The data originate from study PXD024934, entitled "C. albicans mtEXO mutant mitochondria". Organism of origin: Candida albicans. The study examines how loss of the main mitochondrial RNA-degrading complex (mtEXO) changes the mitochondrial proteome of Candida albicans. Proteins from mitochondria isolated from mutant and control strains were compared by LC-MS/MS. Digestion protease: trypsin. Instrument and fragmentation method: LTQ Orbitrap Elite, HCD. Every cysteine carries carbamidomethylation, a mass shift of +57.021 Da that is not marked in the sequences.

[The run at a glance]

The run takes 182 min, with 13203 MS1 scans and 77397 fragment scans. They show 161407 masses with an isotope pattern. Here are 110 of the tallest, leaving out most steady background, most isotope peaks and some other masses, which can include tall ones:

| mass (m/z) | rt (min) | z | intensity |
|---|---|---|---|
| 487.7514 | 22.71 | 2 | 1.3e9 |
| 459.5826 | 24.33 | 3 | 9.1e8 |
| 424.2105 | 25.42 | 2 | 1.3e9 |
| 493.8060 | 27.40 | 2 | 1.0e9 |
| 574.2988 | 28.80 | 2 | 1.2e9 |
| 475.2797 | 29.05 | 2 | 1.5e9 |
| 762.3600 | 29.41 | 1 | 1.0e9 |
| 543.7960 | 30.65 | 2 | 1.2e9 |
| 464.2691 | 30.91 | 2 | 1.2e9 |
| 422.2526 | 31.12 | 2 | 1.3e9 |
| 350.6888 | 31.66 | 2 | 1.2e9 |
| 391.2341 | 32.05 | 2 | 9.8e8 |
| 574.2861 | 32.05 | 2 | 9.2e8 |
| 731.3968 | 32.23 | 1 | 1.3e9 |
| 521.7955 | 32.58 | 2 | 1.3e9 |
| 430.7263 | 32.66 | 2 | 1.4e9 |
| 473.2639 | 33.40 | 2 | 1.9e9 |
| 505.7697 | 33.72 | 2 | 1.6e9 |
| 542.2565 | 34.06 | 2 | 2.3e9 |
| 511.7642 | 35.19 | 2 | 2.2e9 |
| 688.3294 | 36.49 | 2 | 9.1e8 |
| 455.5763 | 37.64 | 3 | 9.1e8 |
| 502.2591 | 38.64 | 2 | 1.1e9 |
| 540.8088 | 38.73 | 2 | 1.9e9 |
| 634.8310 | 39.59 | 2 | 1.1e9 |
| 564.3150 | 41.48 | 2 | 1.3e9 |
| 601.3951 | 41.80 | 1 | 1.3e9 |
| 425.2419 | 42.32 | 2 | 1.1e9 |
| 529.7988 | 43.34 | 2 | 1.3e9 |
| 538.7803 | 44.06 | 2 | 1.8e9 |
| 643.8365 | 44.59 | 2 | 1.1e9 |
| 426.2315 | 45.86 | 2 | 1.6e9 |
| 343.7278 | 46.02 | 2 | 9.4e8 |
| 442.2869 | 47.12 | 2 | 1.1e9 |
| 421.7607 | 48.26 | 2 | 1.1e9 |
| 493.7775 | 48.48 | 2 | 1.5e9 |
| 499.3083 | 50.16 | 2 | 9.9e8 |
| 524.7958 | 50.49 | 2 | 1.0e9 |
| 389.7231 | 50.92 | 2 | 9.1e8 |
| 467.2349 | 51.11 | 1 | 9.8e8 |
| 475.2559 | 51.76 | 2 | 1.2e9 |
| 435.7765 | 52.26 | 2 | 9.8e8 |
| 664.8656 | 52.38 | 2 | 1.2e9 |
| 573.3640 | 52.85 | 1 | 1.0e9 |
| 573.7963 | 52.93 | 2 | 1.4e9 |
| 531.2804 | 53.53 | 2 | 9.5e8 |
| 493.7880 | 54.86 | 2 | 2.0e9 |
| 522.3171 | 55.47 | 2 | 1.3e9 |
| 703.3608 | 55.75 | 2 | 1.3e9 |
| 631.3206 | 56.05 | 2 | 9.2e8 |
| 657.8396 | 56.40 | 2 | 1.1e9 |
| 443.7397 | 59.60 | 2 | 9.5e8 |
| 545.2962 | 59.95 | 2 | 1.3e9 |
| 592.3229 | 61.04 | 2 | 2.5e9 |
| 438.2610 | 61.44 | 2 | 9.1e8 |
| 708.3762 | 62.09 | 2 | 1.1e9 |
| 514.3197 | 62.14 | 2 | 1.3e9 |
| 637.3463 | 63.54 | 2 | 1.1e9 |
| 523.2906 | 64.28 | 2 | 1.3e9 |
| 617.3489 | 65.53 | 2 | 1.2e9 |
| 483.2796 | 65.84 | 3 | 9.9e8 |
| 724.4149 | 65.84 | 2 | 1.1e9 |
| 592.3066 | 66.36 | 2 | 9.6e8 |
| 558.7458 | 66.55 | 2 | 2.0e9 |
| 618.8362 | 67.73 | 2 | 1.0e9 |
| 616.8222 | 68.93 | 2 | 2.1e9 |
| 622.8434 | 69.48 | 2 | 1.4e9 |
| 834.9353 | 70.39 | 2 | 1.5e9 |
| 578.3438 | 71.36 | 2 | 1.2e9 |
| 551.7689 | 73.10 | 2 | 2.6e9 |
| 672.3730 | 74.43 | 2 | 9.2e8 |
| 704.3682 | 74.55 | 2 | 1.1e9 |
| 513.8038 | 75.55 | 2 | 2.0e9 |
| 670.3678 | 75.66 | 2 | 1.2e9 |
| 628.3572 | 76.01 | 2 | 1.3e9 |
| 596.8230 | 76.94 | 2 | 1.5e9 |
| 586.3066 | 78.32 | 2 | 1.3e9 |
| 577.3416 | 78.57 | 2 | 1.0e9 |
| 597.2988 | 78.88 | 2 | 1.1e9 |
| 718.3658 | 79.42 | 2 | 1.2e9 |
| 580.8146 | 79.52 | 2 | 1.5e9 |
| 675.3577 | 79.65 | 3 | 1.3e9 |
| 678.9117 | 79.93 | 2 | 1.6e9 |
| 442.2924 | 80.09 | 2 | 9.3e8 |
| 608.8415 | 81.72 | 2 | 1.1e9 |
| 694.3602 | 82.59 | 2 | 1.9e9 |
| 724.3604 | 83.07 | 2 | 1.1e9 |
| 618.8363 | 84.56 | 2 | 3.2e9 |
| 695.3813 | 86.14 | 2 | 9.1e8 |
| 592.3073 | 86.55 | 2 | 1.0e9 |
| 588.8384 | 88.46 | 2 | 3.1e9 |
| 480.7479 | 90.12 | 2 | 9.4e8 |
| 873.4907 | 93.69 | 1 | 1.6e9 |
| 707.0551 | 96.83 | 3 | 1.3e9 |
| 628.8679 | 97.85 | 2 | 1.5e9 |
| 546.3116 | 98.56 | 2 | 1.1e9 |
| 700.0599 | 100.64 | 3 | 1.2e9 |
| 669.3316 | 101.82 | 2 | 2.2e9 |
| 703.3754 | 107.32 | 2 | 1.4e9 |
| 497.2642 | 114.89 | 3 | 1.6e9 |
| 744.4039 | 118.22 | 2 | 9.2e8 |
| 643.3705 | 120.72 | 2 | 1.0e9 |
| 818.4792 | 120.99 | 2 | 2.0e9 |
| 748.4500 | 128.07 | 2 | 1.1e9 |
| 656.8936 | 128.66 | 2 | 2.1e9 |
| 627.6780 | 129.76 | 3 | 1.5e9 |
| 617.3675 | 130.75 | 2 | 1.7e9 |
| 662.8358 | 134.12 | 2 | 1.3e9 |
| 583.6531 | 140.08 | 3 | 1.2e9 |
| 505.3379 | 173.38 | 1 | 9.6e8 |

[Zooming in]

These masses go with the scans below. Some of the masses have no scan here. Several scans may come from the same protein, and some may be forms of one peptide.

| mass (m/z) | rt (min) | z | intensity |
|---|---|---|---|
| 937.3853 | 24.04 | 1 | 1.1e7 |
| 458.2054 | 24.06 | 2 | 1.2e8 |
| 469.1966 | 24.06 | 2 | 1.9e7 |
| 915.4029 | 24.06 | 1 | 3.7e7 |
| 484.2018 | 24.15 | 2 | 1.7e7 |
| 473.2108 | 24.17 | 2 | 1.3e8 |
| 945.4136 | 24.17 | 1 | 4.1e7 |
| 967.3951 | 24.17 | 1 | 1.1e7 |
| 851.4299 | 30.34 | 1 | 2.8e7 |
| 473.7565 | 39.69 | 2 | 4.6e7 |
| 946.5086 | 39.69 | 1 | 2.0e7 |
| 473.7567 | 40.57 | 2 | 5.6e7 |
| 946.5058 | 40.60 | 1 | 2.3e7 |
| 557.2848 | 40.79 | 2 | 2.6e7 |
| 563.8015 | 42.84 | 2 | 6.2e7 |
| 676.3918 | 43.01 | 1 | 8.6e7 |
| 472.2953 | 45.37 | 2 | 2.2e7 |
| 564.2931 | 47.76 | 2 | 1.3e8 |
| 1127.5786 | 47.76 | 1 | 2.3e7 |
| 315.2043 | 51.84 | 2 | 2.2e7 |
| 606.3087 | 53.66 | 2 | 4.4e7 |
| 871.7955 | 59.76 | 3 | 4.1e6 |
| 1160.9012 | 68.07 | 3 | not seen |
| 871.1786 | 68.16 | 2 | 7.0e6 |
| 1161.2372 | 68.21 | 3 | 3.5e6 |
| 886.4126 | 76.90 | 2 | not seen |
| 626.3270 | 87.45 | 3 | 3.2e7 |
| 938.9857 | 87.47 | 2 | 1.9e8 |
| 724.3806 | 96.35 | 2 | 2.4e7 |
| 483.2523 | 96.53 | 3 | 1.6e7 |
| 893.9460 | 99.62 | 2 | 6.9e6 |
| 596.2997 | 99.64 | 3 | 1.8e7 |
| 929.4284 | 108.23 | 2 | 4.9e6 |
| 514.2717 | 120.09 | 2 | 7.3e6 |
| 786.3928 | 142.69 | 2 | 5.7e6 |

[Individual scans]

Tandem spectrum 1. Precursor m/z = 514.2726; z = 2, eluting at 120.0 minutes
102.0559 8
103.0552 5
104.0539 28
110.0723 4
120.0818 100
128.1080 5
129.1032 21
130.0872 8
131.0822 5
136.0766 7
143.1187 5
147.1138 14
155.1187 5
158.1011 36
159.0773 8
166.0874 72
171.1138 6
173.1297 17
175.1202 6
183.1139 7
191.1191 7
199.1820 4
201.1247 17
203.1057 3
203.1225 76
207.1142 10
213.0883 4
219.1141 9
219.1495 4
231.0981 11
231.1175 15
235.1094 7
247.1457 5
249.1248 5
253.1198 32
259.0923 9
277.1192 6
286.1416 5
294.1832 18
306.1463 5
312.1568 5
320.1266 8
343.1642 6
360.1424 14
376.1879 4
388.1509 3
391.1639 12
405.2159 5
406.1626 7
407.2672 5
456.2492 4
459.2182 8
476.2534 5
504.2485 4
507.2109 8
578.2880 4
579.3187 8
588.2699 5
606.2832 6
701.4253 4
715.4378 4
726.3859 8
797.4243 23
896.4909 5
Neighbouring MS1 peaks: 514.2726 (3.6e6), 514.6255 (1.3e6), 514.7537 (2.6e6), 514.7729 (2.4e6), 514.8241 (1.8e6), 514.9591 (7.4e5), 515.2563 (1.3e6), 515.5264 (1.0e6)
What each peak is: 147.1138 y1 +K, 294.1832 y2 +F, 407.2672 y3 +I, 579.3187 y5 +GD, 726.3859 y6 +F, 797.4243 y7 +A, 896.4909 y8 +V, 231.1175 b2 +MV, 129.1032 y1-H2O, 130.0872 y1-NH3, 203.1225 a2, 286.1416 int GDI, 320.1266 int FGD, 376.1879 int DIF, 391.1639 int AFGD, 104.0539 imm. M, 120.0818 imm. F
Assignment: MVAFGDIFK (confidence 99%)
From: Mitochondrial thiamine pyrophosphate carrier 1 (YHM2, Q59NH3)

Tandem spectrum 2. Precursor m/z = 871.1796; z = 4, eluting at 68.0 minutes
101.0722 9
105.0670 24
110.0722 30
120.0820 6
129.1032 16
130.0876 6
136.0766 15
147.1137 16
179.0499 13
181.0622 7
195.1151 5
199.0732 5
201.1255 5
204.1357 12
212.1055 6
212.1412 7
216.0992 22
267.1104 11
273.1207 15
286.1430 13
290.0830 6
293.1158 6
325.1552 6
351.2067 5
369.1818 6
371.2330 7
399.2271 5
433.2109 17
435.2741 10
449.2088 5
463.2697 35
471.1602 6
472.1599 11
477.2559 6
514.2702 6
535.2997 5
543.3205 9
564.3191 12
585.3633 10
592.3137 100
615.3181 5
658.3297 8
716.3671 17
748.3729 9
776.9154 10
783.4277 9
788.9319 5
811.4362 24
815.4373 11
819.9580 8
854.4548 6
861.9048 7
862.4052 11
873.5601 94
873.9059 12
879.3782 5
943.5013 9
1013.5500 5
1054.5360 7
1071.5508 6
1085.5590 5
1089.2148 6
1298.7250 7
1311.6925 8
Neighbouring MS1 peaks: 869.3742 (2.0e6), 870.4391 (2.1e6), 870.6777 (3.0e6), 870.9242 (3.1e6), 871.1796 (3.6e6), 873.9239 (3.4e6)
What each peak is: 147.1137 y1 +K, 351.2067 y3 +GF, 514.2702 y4 +Y, 615.3181 y5 +T, 716.3671 y6 +T, 815.4373 y7 +V, 943.5013 y8 +Q, 1071.5508 y9 +Q, 216.0992 b2 +SQ, 273.1207 b3 +G, 129.1032 y1-H2O, 130.0876 y1-NH3, 1054.5360 y9-NH3, 199.0732 b2-NH3, 369.1818 b4-NH3, 101.0722 imm. Q, 110.0722 imm. H, 120.0820 imm. F, 136.0766 imm. Y
Assignment: SQGLSPNLIHSHPHNYPQGSQEQQVTTYGFK with an M+2 precursor (confidence 80%) or anything else (confidence 20%)
From: Dolichyl-phosphate-mannose--protein mannosyltransferase 6 (PMT6, Q5A688), if the peptide is right

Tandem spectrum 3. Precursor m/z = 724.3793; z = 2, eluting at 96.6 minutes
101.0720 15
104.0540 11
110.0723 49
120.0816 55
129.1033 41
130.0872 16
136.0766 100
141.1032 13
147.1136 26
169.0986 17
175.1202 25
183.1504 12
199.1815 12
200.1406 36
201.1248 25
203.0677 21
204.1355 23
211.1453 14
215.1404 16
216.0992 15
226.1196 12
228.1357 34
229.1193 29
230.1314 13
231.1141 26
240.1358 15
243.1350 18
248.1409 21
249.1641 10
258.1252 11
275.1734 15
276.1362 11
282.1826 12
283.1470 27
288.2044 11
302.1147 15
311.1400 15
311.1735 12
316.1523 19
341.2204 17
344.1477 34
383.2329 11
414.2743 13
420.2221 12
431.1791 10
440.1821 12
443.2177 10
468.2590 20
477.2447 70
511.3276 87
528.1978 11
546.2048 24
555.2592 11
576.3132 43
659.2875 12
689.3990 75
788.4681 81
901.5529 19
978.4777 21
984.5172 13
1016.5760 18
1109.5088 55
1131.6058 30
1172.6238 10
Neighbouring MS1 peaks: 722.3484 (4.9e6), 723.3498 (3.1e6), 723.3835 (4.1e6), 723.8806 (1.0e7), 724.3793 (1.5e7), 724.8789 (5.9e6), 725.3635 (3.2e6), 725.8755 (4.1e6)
What each peak is: 175.1202 y1 +R, 420.2221 y4 +GST, 477.2447 y5 +G, 576.3132 y6 +V, 689.3990 y7 +L, 788.4681 y8 +V, 901.5529 y9 +I, 1016.5760 y10 +D, 1131.6058 y11 +D, 203.0677 b2 +SD, 316.1523 b3 +I, 431.1791 b4 +D, 546.2048 b5 +D, 659.2875 b6 +I, 528.1978 b5-H2O, 344.1477 int DID, 443.2177 int DDIV
Assignment: SDIDDIVLVGGSTR with an M+1 precursor (confidence 90%)
From: Endoplasmic reticulum chaperone BIP (KAR2, A0A1D8PG96)

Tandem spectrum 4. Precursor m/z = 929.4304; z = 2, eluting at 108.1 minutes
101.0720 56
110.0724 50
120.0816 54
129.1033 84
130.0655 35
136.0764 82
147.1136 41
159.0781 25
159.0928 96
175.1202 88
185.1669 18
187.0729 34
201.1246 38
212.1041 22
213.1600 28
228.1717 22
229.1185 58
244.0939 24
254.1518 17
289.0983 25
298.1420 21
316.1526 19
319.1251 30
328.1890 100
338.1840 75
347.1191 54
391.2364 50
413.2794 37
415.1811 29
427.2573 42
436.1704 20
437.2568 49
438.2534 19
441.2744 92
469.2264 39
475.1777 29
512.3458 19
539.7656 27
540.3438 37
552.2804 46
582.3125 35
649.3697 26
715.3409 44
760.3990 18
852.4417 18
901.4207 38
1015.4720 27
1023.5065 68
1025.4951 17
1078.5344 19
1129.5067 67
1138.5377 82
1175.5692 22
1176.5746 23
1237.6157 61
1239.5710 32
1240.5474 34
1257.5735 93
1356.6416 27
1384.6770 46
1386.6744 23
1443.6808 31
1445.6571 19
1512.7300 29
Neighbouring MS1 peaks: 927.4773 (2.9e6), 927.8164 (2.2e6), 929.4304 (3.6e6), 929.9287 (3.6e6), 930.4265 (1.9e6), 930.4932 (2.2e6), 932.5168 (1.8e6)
What each peak is: 175.1202 y1 +R, 338.1840 y2 +Y, 437.2568 y3 +V, 552.2804 y4 +D, 715.3409 y5 +Y, 901.4207 y6 +W, 1015.4720 y7 +N, 1129.5067 y8 +N, 1257.5735 y9 +Q, 1356.6416 y10 +V, 1443.6808 y11 +S, 187.0729 b2 +AD, 415.1811 b4 +LD, 1239.5710 y9-H2O, 1240.5474 y9-NH3, 159.0781 a2, 298.1420 int LDS-H2O, 316.1526 int LDS, 101.0720 imm. Q, 136.0764 imm. Y, 159.0928 imm. W
Assignment: ADLDSVQNNWYDVYR (confidence 99%)
From: Vam7p (CAALFM_C600240CA, A0A1D8PPA3)

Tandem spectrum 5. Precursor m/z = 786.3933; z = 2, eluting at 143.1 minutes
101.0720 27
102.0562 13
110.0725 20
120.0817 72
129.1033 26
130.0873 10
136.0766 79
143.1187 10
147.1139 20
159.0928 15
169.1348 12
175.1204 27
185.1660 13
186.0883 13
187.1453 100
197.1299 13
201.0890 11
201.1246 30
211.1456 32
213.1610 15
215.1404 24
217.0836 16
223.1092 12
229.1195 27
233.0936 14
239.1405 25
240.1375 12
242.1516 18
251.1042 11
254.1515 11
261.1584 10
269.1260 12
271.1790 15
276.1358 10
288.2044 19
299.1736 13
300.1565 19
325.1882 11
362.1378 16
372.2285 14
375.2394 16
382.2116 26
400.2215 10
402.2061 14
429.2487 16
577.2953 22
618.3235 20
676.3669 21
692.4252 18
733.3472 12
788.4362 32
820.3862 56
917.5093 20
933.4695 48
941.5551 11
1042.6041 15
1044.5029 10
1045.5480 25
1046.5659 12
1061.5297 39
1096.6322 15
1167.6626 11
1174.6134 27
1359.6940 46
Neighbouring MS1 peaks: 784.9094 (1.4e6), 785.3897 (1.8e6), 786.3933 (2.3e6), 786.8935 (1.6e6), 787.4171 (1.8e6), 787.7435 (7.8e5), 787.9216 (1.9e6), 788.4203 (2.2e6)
What each peak is: 175.1204 y1 +R, 375.2394 y3 +LS, 577.2953 y5 +SD, 676.3669 y6 +V, 917.5093 y8 +QL, 251.1042 b2 +YS, 233.0936 b2-H2O, 362.1378 b3-H2O, 223.1092 a2, 101.0720 imm. Q, 102.0562 imm. E, 120.0817 imm. F, 136.0766 imm. Y
Assignment: YSEFQQLVSDLSR (confidence 99%)
From: Vam7p (CAALFM_C600240CA, A0A1D8PPA3)

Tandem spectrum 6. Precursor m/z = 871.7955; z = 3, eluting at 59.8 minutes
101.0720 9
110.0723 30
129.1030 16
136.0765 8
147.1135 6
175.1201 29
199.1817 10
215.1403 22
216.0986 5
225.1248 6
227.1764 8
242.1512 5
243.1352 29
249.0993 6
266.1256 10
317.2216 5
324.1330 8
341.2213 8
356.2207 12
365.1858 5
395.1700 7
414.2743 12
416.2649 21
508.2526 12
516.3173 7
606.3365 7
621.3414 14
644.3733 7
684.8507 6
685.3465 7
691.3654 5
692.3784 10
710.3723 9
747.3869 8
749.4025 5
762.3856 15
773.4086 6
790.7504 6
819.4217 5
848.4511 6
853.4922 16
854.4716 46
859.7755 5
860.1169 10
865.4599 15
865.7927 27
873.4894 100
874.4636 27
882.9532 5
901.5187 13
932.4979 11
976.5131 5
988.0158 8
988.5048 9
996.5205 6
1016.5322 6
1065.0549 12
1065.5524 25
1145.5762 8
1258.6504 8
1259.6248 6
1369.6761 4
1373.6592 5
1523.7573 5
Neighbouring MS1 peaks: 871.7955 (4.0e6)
What each peak is: 175.1201 y1 +R, 416.2649 y3 +QL, 644.3733 y5 +LD, 773.4086 y6 +E, 901.5187 y7 +K, 1016.5322 y8 +D, 1258.6504 y10 +NQ, 1523.7573 y12 +HQ, 762.3856 y12++, 882.9532 y14++ +QI, 932.4979 y15++ +V, 996.5205 y16++ +Q, 1065.0549 y17++ +H, 790.7504 y19+++ +LQ, 243.1352 b2 +EL, 356.2207 b3 +L, 621.3414 b5 +QH, 749.4025 b6 +Q, 848.4511 b7 +V, 976.5131 b8 +Q, 1369.6761 y11-NH3, 684.8507 y11-H2O++, 685.3465 y11-NH3++, 988.0158 y16-NH3++, 225.1248 b2-H2O, 215.1403 a2, 865.4599 p-H2O+++, 865.7927 p-NH3+++, 199.1817 int LL-CO, 227.1764 int LL, 242.1512 int LQ, 266.1256 int QH, 341.2213 int VQI, 101.0720 imm. Q, 110.0723 imm. H, 1065.5524 y17++ isotope
Assignment: ELLQHQVQIHQNQDKELDQLR with an M+1 precursor (confidence 99%)
From: Vam7p (CAALFM_C600240CA, A0A1D8PPA3)

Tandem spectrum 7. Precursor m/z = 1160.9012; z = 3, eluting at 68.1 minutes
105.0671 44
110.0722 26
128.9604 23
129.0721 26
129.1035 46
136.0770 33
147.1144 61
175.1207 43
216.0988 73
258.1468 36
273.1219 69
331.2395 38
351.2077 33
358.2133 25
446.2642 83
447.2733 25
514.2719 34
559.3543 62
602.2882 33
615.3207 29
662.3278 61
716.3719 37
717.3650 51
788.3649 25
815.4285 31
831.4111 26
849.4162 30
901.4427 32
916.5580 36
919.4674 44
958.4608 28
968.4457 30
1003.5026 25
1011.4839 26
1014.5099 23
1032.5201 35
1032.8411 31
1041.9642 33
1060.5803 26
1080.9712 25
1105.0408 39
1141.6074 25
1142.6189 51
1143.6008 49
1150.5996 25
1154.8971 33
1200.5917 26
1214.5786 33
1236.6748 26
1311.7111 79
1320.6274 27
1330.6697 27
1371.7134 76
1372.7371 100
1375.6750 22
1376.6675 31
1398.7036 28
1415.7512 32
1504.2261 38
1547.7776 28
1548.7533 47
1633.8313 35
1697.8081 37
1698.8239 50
What each peak is: 147.1144 y1 +K, 351.2077 y3 +GF, 514.2719 y4 +Y, 615.3207 y5 +T, 716.3719 y6 +T, 815.4285 y7 +V, 1200.5917 y10 +EQQ, 1697.8081 y15, 849.4162 y15++, 1105.0408 y19++, 1398.7036 y24++, 1504.2261 y26++ +PN, 1547.7776 y27++ +S, 216.0988 b2 +SQ, 273.1219 b3 +G, 129.1035 y1-H2O, 1154.8971 p-NH3+++, 258.1468 int GLS, 110.0722 imm. H, 136.0770 imm. Y, 1698.8239 y15 isotope
Assignment: SQGLSPNLIHSHPHNYPQGSQEQQVTTYGFK with an M+1 precursor (confidence 90%)
From: Dolichyl-phosphate-mannose--protein mannosyltransferase 6 (PMT6, Q5A688)

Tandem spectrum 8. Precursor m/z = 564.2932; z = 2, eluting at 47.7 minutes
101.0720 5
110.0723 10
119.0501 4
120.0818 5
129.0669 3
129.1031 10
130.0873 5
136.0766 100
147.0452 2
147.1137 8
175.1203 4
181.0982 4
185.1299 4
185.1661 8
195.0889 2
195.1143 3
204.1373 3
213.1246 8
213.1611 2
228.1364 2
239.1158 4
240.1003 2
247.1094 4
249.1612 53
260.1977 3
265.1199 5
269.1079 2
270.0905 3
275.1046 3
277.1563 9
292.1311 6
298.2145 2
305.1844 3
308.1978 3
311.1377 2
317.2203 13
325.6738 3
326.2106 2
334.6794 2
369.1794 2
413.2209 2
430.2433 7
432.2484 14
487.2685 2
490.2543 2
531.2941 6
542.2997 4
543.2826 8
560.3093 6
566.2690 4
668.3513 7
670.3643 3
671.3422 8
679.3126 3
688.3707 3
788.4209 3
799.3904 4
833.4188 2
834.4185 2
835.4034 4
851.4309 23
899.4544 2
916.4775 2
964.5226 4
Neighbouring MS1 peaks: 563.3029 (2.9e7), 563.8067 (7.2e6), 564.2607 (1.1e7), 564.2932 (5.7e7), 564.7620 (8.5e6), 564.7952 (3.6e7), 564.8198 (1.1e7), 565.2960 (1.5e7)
What each peak is: 147.1137 y1 +K, 260.1977 y2 +I, 317.2203 y3 +G, 432.2484 y4 +N(+0.98), 560.3093 y5 +Q, 688.3707 y6 +Q, 851.4309 y7 +Y, 964.5226 y8 +I, 277.1563 b2 +YI, 129.1031 y1-H2O, 130.0873 y1-NH3, 543.2826 y5-NH3, 671.3422 y6-NH3, 679.3126 b5-NH3, 249.1612 a2, 292.1311 int YQ, 101.0720 imm. Q, 136.0766 imm. Y
Assignment: YIYQQN(+0.98)GIK (confidence 99%)
From: Mitochondrial thiamine pyrophosphate carrier 1 (YHM2, Q59NH3)

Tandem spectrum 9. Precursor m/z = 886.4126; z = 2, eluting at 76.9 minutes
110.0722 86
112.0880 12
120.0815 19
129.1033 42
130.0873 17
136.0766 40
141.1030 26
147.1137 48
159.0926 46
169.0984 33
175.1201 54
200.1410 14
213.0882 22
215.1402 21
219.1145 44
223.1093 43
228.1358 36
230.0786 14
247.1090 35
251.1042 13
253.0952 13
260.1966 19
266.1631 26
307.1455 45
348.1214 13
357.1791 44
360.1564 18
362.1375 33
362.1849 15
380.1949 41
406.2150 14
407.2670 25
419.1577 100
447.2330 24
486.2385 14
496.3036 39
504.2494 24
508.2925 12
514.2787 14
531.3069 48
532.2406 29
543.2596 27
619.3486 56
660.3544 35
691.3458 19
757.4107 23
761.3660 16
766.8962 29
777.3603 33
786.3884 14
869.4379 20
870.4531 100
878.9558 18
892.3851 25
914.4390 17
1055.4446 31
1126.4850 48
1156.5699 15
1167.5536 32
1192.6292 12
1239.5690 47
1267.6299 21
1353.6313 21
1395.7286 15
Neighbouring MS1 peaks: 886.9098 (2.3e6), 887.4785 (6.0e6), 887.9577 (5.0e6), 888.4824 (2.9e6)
What each peak is: 147.1137 y1 +K, 307.1455 y2 +C, 406.2150 y3 +V, 691.3458 y6 +GEV, 1167.5536 y10, 1353.6313 y11 +W, 761.3660 y13++ +PA, 251.1042 b2 +SY, 129.1033 y1-H2O, 130.0873 y1-NH3, 223.1093 a2, 136.0766 imm. Y, 159.0926 imm. W
Assignment: SYPAWGYQQGEVVCK (confidence 99%)
From: Dolichyl-phosphate-mannose--protein mannosyltransferase 6 (PMT6, Q5A688)

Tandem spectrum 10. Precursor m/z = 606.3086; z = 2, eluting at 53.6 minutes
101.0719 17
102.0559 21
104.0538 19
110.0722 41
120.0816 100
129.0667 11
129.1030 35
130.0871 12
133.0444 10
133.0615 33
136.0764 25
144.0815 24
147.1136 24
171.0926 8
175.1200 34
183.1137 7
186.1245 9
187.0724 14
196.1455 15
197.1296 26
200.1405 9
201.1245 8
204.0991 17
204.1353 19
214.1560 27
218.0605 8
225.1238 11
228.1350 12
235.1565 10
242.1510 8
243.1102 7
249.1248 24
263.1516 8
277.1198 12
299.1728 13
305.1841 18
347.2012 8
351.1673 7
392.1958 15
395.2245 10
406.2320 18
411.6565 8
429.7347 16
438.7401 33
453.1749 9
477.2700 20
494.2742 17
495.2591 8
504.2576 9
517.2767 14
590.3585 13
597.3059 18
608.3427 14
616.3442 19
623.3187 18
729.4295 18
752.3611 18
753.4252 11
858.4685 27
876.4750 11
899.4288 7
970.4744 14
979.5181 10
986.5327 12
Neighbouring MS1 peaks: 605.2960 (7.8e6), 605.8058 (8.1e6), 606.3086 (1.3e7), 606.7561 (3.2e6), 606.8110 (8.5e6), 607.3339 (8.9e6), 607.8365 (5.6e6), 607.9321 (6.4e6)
What each peak is: 147.1136 y1 +K, 204.1353 y2 +G, 305.1841 y3 +T, 406.2320 y4 +T, 477.2700 y5 +A, 590.3585 y6 +L, 753.4252 y7 +Y, 970.4744 y9 +GC, 242.1510 b2 +QL, 299.1728 b3 +G, 129.1030 y1-H2O, 130.0871 y1-NH3, 186.1245 y2-H2O, 225.1238 b2-NH3, 101.0719 a1, 214.1560 a2, 597.3059 p-H2O++, 133.0444 imm. C(cam), 136.0764 imm. Y
Assignment: QLGCYLATTGK (confidence 99%)
From: Dolichyl-phosphate-mannose--protein mannosyltransferase 6 (PMT6, Q5A688)

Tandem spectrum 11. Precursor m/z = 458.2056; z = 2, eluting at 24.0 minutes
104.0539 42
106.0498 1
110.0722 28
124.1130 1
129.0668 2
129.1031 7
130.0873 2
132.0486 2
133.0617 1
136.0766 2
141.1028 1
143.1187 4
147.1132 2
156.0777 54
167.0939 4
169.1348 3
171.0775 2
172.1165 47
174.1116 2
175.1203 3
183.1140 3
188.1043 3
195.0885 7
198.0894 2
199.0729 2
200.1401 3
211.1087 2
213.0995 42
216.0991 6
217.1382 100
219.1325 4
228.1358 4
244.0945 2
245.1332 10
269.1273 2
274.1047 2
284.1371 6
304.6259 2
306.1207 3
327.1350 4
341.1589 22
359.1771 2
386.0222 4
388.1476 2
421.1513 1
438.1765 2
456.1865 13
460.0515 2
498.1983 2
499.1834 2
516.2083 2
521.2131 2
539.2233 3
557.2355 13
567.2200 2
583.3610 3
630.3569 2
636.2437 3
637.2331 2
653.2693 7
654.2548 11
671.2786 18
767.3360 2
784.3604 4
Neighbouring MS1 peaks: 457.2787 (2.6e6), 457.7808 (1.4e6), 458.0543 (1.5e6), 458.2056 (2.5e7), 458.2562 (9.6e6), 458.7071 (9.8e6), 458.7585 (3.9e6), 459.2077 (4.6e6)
What each peak is: 156.0777 y1 +H, 213.0995 y2 +G, 284.1371 y3 +A, 341.1589 y4 +G, 456.1865 y5 +D, 557.2355 y6 +T, 671.2786 y7 +N, 784.3604 y8 +L, 245.1332 b2 +ML, 359.1771 b3 +N, 195.0885 y2-H2O, 438.1765 y5-H2O, 539.2233 y6-H2O, 653.2693 y7-H2O, 654.2548 y7-NH3, 327.1350 y7-H2O++, 767.3360 y8-NH3, 217.1382 a2, 129.0668 int GA, 188.1043 int NT-CO, 198.0894 int NT-H2O, 200.1401 int LN-CO, 216.0991 int NT, 228.1358 int LN, 244.0945 int DGA, 274.1047 int TDG, 388.1476 int NTDG, 104.0539 imm. M, 110.0722 imm. H
Assignment: MLNTDGAGH (confidence 99%)
From: a variant or close relative of Mitochondrial thiamine pyrophosphate carrier 1 (YHM2, Q59NH3)

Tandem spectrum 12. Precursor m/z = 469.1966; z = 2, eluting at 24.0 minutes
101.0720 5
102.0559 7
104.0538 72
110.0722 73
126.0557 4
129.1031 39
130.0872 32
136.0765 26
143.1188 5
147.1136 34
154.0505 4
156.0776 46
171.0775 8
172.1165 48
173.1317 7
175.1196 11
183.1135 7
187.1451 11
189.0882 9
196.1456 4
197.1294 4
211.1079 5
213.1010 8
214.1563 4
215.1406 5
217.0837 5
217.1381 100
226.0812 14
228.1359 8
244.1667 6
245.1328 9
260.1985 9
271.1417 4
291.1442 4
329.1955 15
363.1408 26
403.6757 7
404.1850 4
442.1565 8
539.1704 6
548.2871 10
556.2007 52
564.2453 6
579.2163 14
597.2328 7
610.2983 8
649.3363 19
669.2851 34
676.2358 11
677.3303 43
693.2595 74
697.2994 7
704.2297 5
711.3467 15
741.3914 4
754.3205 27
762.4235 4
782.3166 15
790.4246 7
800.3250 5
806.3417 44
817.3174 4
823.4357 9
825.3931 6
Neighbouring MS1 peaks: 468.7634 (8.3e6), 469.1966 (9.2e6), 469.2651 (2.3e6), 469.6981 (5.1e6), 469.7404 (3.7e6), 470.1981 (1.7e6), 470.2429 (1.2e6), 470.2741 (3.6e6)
Compared with scan 11, the neutral mass is about 21.98 Da heavier. Shared peaks include that scan's b2, y1 and y2. Shifted by that mass: that scan's y6 to 579.2163, y7 to 693.2595, y8 to 806.3417.
What each peak is: 156.0776 y1 +H, 213.1010 y2 +G, 579.2163 y6, 693.2595 y7 +N, 806.3417 y8 +L, 403.6757 y8++, 245.1328 b2 +ML, 597.2328 b5 +NTD(+21.98), 782.3166 b8 +GAG, 676.2358 y7-NH3, 217.1381 a2, 754.3205 a8, 228.1359 int LN, 104.0538 imm. M, 110.0722 imm. H
Assignment: MLNTDGAGH + a sodium ion in place of a proton (+21.982 Da) (site open) (confidence 90%)
From: a variant or close relative of Mitochondrial thiamine pyrophosphate carrier 1 (YHM2, Q59NH3)

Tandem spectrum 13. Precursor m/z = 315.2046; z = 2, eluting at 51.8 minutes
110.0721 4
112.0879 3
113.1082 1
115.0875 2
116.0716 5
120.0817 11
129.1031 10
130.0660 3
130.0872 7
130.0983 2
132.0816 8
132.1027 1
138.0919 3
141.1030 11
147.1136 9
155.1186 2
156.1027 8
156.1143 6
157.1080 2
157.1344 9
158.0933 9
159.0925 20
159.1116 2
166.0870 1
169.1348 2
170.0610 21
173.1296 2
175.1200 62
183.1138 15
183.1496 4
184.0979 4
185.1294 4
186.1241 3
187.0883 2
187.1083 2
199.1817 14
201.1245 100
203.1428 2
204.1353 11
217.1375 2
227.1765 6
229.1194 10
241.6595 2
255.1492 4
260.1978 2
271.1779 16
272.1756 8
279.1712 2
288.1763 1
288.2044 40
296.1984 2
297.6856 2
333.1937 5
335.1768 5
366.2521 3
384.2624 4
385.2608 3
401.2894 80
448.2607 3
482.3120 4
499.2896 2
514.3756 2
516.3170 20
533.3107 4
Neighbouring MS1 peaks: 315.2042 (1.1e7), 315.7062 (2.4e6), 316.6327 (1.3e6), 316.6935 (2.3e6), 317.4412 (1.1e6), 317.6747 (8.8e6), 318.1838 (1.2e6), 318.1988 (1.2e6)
What each peak is: nothing assigned
Assignment: unassigned

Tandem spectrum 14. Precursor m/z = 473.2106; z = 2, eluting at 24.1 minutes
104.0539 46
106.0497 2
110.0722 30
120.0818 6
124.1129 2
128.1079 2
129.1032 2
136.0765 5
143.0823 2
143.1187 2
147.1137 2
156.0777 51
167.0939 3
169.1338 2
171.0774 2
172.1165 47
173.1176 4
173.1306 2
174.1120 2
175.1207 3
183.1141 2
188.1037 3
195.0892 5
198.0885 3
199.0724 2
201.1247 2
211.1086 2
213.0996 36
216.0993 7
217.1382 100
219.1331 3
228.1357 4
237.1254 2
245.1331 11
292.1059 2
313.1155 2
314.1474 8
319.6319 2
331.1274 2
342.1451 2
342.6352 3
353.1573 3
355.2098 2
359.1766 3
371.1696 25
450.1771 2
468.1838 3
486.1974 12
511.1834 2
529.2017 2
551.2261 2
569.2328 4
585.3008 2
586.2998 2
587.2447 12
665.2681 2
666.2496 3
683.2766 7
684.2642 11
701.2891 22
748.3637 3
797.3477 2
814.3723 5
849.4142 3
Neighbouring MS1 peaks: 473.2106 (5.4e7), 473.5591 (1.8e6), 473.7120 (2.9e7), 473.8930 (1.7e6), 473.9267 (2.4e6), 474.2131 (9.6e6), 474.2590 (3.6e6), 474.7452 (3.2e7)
What each peak is: 156.0777 y1 +H, 213.0996 y2 +G, 314.1474 y3 +T, 371.1696 y4 +G, 486.1974 y5 +D, 587.2447 y6 +T, 701.2891 y7 +N, 814.3723 y8 +L, 245.1331 b2 +ML, 359.1766 b3 +N, 195.0892 y2-H2O, 353.1573 y4-H2O, 468.1838 y5-H2O, 569.2328 y6-H2O, 683.2766 y7-H2O, 684.2642 y7-NH3, 342.6352 y7-NH3++, 797.3477 y8-NH3, 217.1382 a2, 188.1037 int NT-CO, 198.0885 int NT-H2O, 216.0993 int NT, 228.1357 int LN, 313.1155 int NTD-H2O, 331.1274 int NTD, 104.0539 imm. M, 110.0722 imm. H
Assignment: MLNTDGTGH (confidence 99%)
From: Mitochondrial thiamine pyrophosphate carrier 1 (YHM2, Q59NH3)

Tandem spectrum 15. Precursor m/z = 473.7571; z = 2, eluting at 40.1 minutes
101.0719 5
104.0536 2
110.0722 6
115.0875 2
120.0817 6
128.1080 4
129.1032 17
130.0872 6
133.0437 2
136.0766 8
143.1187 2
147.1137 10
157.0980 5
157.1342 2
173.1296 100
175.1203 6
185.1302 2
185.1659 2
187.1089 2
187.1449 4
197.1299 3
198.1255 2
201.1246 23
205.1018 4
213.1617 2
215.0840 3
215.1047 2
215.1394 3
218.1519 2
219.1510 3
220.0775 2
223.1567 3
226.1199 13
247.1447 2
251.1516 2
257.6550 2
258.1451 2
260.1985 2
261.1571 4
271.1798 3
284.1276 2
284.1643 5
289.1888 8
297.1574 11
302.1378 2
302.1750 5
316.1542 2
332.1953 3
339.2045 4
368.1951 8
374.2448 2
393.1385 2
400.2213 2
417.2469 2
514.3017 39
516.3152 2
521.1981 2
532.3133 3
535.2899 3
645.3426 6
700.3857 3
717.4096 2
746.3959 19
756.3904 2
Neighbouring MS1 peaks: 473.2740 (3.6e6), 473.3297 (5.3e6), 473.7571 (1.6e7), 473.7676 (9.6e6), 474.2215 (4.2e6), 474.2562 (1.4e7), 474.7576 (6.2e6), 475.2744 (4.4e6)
What each peak is: 147.1137 y1 +K, 218.1519 y2 +A, 289.1888 y3 +A, 417.2469 y4 +Q, 514.3017 y5 +P, 257.6550 y5++, 645.3426 y6 +M, 746.3959 y7 +T, 201.1246 b2 +SL, 302.1750 b3 +T, 129.1032 y1-H2O, 130.0872 y1-NH3, 271.1798 y3-H2O, 400.2213 y4-NH3, 284.1643 b3-H2O, 173.1296 a2, 187.1449 int LT-CO, 197.1299 int LT-H2O, 198.1255 int PQ-CO, 215.1394 int LT, 226.1199 int PQ, 297.1574 int PQA, 368.1951 int PQAA, 101.0719 imm. Q, 104.0536 imm. M
Assignment: SLTMPQAAK (confidence 99%)
From: Mitochondrial thiamine pyrophosphate carrier 1 (YHM2, Q59NH3)

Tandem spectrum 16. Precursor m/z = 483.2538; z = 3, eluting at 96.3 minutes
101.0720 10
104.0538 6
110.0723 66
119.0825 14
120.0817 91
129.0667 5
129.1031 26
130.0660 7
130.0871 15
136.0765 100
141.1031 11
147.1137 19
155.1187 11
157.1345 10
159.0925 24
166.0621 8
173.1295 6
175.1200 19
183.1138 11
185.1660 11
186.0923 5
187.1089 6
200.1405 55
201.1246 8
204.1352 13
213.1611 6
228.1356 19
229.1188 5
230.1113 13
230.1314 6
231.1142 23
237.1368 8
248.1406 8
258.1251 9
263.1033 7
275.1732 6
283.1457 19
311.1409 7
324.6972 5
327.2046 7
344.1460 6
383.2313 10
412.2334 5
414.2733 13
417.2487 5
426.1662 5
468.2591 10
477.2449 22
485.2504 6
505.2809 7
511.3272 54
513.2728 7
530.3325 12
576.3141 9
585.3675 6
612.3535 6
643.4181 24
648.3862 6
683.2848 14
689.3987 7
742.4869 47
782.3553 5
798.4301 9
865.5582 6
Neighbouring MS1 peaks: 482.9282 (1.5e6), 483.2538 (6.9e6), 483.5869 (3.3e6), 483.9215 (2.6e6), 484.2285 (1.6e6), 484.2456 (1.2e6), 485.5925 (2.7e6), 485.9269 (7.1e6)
What each peak is: 147.1137 y1 +K, 204.1352 y2 +G, 414.2733 y4 +PL, 511.3272 y5 +P, 648.3862 y6 +H, 324.6972 y6++, 505.2809 y9++ +FDV, 129.1031 y1-H2O, 130.0871 y1-NH3, 187.1089 y2-NH3, 258.1251 b2-H2O, 683.2848 b5-H2O, 782.3553 b6-H2O, 101.0720 a1, 248.1406 a2, 477.2449 p-H2O+++, 237.1368 int VH, 263.1033 int FD, 283.1457 int FY-CO, 311.1409 int FY, 426.1662 int YFD, 110.0723 imm. H, 120.0817 imm. F, 136.0765 imm. Y
Assignment: QFYFDVHPPLGK (confidence 99%)
From: Dolichyl-phosphate-mannose--protein mannosyltransferase 6 (PMT6, Q5A688)

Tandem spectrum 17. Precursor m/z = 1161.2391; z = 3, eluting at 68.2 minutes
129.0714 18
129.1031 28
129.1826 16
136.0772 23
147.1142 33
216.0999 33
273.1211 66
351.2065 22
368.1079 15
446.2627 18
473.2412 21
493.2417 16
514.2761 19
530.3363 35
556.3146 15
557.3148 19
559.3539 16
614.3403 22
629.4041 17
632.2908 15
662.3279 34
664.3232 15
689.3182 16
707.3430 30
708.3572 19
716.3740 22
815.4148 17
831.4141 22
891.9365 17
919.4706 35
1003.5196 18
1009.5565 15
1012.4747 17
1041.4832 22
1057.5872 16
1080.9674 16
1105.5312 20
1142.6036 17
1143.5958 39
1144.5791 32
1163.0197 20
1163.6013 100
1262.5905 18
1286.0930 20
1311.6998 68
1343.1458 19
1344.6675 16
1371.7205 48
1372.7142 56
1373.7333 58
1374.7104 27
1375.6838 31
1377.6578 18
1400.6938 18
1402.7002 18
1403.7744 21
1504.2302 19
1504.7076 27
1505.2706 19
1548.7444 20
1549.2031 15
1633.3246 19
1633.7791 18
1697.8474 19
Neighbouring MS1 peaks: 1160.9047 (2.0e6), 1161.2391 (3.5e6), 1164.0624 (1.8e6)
What each peak is: 147.1142 y1 +K, 351.2065 y3 +GF, 514.2761 y4 +Y, 716.3740 y6 +TT, 815.4148 y7 +V, 708.3572 y12++, 1697.8474 y15 +PQG, 1504.2302 y26++, 216.0999 b2 +SQ, 273.1211 b3 +G, 473.2412 b5 +LS, 891.9365 b16++, 129.1031 y1-H2O, 136.0772 imm. Y
Assignment: SQGLSPNLIHSHPHNYPQGSQEQQVTTYGFK with an M+2 precursor (confidence 65%) or SQGLSPNLIHSHPHN(+0.98)YPQGSQEQQVTTYGFK with an M+1 precursor (confidence 10%) or anything else (confidence 25%)
From: Dolichyl-phosphate-mannose--protein mannosyltransferase 6 (PMT6, Q5A688), if the peptide is right

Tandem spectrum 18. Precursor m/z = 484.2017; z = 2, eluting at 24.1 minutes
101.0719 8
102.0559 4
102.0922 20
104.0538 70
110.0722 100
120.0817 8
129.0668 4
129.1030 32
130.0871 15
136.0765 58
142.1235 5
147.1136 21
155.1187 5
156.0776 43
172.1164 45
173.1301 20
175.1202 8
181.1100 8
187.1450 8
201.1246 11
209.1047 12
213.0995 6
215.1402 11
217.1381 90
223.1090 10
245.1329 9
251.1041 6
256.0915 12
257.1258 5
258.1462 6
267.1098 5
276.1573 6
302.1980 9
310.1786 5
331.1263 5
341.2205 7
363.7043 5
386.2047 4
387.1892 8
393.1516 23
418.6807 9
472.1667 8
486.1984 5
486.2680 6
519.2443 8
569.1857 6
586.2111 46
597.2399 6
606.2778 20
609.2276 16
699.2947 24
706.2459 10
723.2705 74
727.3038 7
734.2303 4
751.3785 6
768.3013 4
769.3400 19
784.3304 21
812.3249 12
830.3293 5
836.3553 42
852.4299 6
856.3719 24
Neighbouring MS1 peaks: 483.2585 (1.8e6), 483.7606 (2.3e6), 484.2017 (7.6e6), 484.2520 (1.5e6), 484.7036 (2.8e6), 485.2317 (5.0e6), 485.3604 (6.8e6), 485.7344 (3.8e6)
Relative to scan 14, the neutral mass is about 21.98 Da heavier. Shared peaks include that scan's b2, y1 and y2. Shifted by that mass: that scan's y6 to 609.2276, y7 to 723.2705, y8 to 836.3553.
What each peak is: 156.0776 y1 +H, 213.0995 y2 +G, 609.2276 y6, 723.2705 y7 +N, 836.3553 y8 +L, 418.6807 y8++, 245.1329 b2 +ML, 597.2399 b5 +NTD(+21.98), 812.3249 b8 +GTG, 706.2459 y7-NH3, 217.1381 a2, 784.3304 a8, 104.0538 imm. M, 110.0722 imm. H
Assignment: MLNTDGTGH and a sodium ion in place of a proton (+21.982 Da), position not fixed by the fragments (confidence 90%)
From: Mitochondrial thiamine pyrophosphate carrier 1 (YHM2, Q59NH3)

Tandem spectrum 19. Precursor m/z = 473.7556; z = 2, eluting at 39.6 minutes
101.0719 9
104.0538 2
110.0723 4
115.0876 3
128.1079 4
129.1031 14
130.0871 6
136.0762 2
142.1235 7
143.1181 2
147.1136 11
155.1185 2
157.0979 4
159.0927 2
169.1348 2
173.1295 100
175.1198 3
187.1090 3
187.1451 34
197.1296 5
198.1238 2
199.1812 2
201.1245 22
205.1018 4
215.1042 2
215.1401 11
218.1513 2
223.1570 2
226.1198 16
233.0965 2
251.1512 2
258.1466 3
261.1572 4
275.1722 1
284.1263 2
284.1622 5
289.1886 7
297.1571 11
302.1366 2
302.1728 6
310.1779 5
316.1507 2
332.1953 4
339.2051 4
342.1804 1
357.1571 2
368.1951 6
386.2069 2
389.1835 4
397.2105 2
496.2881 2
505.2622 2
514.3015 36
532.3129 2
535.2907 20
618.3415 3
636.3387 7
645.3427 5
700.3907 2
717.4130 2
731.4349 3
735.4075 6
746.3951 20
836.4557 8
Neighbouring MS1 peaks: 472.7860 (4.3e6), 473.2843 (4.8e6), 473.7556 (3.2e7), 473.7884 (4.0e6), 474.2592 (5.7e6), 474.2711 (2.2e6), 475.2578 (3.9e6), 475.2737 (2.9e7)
The same precursor as scan 15. Recurring here: that scan's b2, b3, y1, y2, y3, y5, y6 and y7.
What each peak is: 147.1136 y1 +K, 218.1513 y2 +A, 289.1886 y3 +A, 514.3015 y5 +PQ, 645.3427 y6 +M, 746.3951 y7 +T, 201.1245 b2 +SL, 302.1728 b3 +T, 129.1031 y1-H2O, 130.0871 y1-NH3, 284.1622 b3-H2O, 173.1295 a2, 187.1451 int LT-CO, 197.1296 int LT-H2O, 198.1238 int PQ-CO, 205.1018 int TM-CO, 215.1401 int LT, 226.1198 int PQ, 233.0965 int TM, 297.1571 int PQA, 368.1951 int PQAA, 101.0719 imm. Q, 104.0538 imm. M
Assignment: SLTMPQAAK (confidence 99%)
From: Mitochondrial thiamine pyrophosphate carrier 1 (YHM2, Q59NH3)

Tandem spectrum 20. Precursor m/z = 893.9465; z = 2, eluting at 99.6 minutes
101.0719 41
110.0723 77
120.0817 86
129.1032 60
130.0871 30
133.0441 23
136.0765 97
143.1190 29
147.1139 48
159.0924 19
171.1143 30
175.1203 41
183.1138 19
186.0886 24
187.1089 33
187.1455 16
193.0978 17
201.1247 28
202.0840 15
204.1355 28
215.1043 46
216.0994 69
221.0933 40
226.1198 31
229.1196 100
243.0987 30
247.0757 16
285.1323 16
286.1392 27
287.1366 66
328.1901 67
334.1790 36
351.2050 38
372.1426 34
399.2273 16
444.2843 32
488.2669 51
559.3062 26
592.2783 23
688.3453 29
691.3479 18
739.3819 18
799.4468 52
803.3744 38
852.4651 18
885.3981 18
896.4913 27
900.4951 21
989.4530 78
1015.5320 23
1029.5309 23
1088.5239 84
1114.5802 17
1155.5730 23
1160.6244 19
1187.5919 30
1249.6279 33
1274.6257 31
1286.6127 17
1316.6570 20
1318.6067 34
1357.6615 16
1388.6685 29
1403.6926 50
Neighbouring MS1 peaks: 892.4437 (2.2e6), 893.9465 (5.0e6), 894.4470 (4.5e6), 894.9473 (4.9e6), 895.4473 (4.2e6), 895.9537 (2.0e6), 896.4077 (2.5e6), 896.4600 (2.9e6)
What each peak is: 147.1139 y1 +K, 204.1355 y2 +G, 351.2050 y3 +F, 488.2669 y4 +H, 559.3062 y5 +A, 688.3453 y6 +E, 803.3744 y7 +D, 989.4530 y8 +W, 1088.5239 y9 +V, 1187.5919 y10 +V, 1274.6257 y11 +S, 1388.6685 y12 +N, 229.1196 b2 +ID, 328.1901 b3 +V, 399.2273 b4 +A, 129.1032 y1-H2O, 130.0871 y1-NH3, 187.1089 y2-NH3, 334.1790 y3-NH3, 201.1247 a2, 143.1190 int VA-CO, 171.1143 int VA, 186.0886 int AN, 202.0840 int NS, 215.1043 int DV, 286.1392 int DVA, 110.0723 imm. H, 120.0817 imm. F, 159.0924 imm. W
Assignment: IDVANSVVWDEAHFGK (confidence 99%)
From: Dolichyl-phosphate-mannose--protein mannosyltransferase 6 (PMT6, Q5A688)

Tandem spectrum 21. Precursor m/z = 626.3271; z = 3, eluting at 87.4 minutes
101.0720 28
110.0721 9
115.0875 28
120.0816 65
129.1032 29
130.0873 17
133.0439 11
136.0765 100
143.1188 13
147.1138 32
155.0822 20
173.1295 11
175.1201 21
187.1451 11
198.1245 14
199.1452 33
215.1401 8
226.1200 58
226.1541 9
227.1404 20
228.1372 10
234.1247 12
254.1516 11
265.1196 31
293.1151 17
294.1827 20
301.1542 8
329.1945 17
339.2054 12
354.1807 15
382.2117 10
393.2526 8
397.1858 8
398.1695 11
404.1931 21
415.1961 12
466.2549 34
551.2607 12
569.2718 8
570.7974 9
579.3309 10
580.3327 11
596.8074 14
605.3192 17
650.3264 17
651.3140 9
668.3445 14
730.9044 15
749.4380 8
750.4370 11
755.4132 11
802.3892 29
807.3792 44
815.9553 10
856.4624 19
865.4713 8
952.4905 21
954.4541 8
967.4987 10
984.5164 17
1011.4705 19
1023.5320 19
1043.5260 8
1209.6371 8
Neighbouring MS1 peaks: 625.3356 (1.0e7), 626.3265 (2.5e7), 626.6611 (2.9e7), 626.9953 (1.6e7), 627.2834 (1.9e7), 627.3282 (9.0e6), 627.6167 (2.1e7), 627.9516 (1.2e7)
What each peak is: 147.1138 y1 +K, 294.1827 y2 +F, 393.2526 y3 +V, 755.4132 y6 +SFQ, 856.4624 y7 +T, 984.5164 y8 +Q, 1209.6371 y10 +PQ, 605.3192 y10++, 415.1961 b4, 569.2718 b6 +PG, 668.3445 b7 +V, 129.1032 y1-H2O, 130.0873 y1-NH3, 967.4987 y8-NH3, 596.8074 y10-NH3++, 397.1858 b4-H2O, 398.1695 b4-NH3, 551.2607 b6-H2O, 650.3264 b7-H2O, 651.3140 b7-NH3, 101.0720 a1, 254.1516 int PGV, 354.1807 int PQQ, 382.2117 int GVPQ, 120.0816 imm. F
Assignment: QANTPGVPQQTSFQVFK (confidence 99%)
From: Mitochondrial thiamine pyrophosphate carrier 1 (YHM2, Q59NH3)
Probably mixed in: YENFDSLGFPEDHPGR [z=3] - 175.1201 y1, 293.1151 b2, 329.1945 y3, 466.2549 y4, 807.3792 y7, 954.4541 y8, 1011.4705 y9

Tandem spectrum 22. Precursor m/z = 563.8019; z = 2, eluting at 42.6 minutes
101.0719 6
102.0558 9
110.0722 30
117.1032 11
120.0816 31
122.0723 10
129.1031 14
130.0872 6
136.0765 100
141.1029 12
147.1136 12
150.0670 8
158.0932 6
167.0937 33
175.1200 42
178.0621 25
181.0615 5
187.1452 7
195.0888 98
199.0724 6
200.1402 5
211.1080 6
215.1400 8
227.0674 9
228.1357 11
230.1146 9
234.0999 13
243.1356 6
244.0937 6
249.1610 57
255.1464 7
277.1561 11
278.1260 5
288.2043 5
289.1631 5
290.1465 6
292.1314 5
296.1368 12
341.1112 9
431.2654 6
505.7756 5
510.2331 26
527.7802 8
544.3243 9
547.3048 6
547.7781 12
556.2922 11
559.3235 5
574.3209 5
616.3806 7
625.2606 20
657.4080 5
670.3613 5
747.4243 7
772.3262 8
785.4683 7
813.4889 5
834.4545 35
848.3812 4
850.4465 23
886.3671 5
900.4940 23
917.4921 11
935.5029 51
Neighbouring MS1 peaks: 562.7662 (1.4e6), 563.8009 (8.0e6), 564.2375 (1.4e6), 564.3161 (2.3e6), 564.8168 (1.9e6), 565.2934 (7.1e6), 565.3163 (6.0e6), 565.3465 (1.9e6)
Against scan 8, the neutral mass is about 0.98 Da lighter. Recurring here: scan 8's b2 and y1. Moved by the same mass: scan 8's y4 to 431.2654, y5 to 559.3235, y7 to 850.4465.
What each peak is: 147.1136 y1 +K, 431.2654 y4 +NGI, 559.3235 y5 +Q, 850.4465 y7 +YQ, 277.1561 b2 +YI, 129.1031 y1-H2O, 130.0872 y1-NH3, 670.3613 y6-NH3, 249.1610 a2, 101.0719 imm. Q, 136.0765 imm. Y
Assignment: YIYQQNGIK (confidence 99%)
From: Mitochondrial thiamine pyrophosphate carrier 1 (YHM2, Q59NH3)

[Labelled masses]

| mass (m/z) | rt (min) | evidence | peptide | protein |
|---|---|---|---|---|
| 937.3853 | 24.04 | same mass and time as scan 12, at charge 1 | MLNTDGAGH, carrying a sodium ion in place of a proton (+21.982 Da) at an undetermined site | a variant or close relative of YHM2 |
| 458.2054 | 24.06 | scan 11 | MLNTDGAGH | a variant or close relative of YHM2 |
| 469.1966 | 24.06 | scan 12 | MLNTDGAGH plus a sodium ion in place of a proton (+21.982 Da), site not determined | a variant or close relative of YHM2 |
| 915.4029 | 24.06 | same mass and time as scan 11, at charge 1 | MLNTDGAGH | a variant or close relative of YHM2 |
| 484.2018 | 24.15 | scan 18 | MLNTDGTGH, carrying a sodium ion in place of a proton (+21.982 Da) at an undetermined site | YHM2 |
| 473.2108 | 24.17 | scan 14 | MLNTDGTGH | YHM2 |
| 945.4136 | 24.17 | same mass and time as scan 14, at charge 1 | MLNTDGTGH | YHM2 |
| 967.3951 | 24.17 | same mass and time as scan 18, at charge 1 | MLNTDGTGH, carrying a sodium ion in place of a proton (+21.982 Da) at an undetermined site | YHM2 |
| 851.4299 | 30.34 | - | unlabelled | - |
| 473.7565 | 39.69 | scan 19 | SLTMPQAAK | YHM2 |
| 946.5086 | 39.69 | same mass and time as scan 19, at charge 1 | SLTMPQAAK | YHM2 |
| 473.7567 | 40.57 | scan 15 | SLTMPQAAK | YHM2 |
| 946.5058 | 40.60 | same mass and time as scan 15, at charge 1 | SLTMPQAAK | YHM2 |
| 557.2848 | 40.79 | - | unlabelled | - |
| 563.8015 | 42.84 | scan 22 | YIYQQNGIK | YHM2 |
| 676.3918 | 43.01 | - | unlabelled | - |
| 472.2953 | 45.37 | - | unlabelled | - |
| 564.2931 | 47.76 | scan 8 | YIYQQN(+0.98)GIK | YHM2 |
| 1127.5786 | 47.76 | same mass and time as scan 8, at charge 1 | YIYQQN(+0.98)GIK | YHM2 |
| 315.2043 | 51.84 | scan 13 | unlabelled | - |
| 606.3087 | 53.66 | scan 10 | QLGCYLATTGK | PMT6 |
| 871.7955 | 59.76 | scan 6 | ELLQHQVQIHQNQDKELDQLR with an M+1 precursor | Vam7p (A0A1D8PPA3) |
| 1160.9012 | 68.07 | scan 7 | SQGLSPNLIHSHPHNYPQGSQEQQVTTYGFK with an M+1 precursor | PMT6 |
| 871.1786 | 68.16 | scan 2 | SQGLSPNLIHSHPHNYPQGSQEQQVTTYGFK with an M+2 precursor (uncertain) | PMT6, if the peptide is right |
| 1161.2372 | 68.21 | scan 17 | SQGLSPNLIHSHPHNYPQGSQEQQVTTYGFK with an M+2 precursor (uncertain) | PMT6, if the peptide is right |
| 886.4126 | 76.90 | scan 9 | SYPAWGYQQGEVVCK | PMT6 |
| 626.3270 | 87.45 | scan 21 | QANTPGVPQQTSFQVFK | YHM2 |
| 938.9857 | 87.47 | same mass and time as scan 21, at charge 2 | QANTPGVPQQTSFQVFK | YHM2 |
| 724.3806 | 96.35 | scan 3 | SDIDDIVLVGGSTR with an M+1 precursor | KAR2 |
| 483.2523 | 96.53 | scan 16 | QFYFDVHPPLGK | PMT6 |
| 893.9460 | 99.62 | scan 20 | IDVANSVVWDEAHFGK | PMT6 |
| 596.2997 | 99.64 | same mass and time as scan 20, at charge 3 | IDVANSVVWDEAHFGK | PMT6 |
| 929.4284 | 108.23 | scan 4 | ADLDSVQNNWYDVYR | Vam7p (A0A1D8PPA3) |
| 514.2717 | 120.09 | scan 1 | MVAFGDIFK | YHM2 |
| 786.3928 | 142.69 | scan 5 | YSEFQQLVSDLSR | Vam7p (A0A1D8PPA3) |

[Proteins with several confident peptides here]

- Scans 1, 8, 11, 12, 14, 15, 18, 19, 21 and 22: 6 peptides of Mitochondrial thiamine pyrophosphate carrier 1 (YHM2, Q59NH3) or of its close relatives.
- Scans 4, 5 and 6: 3 peptides of Vam7p (CAALFM_C600240CA, A0A1D8PPA3). These scans cover residues 35-47, 122-136 and 228-248 of its 297 residues.
- Scans 7, 9, 10, 16 and 20: 5 peptides of Dolichyl-phosphate-mannose--protein mannosyltransferase 6 (PMT6, Q5A688). These scans cover residues 110-125, 134-145, 396-426 and 553-578 of its 832 residues. Scans 2 and 17 may belong here too.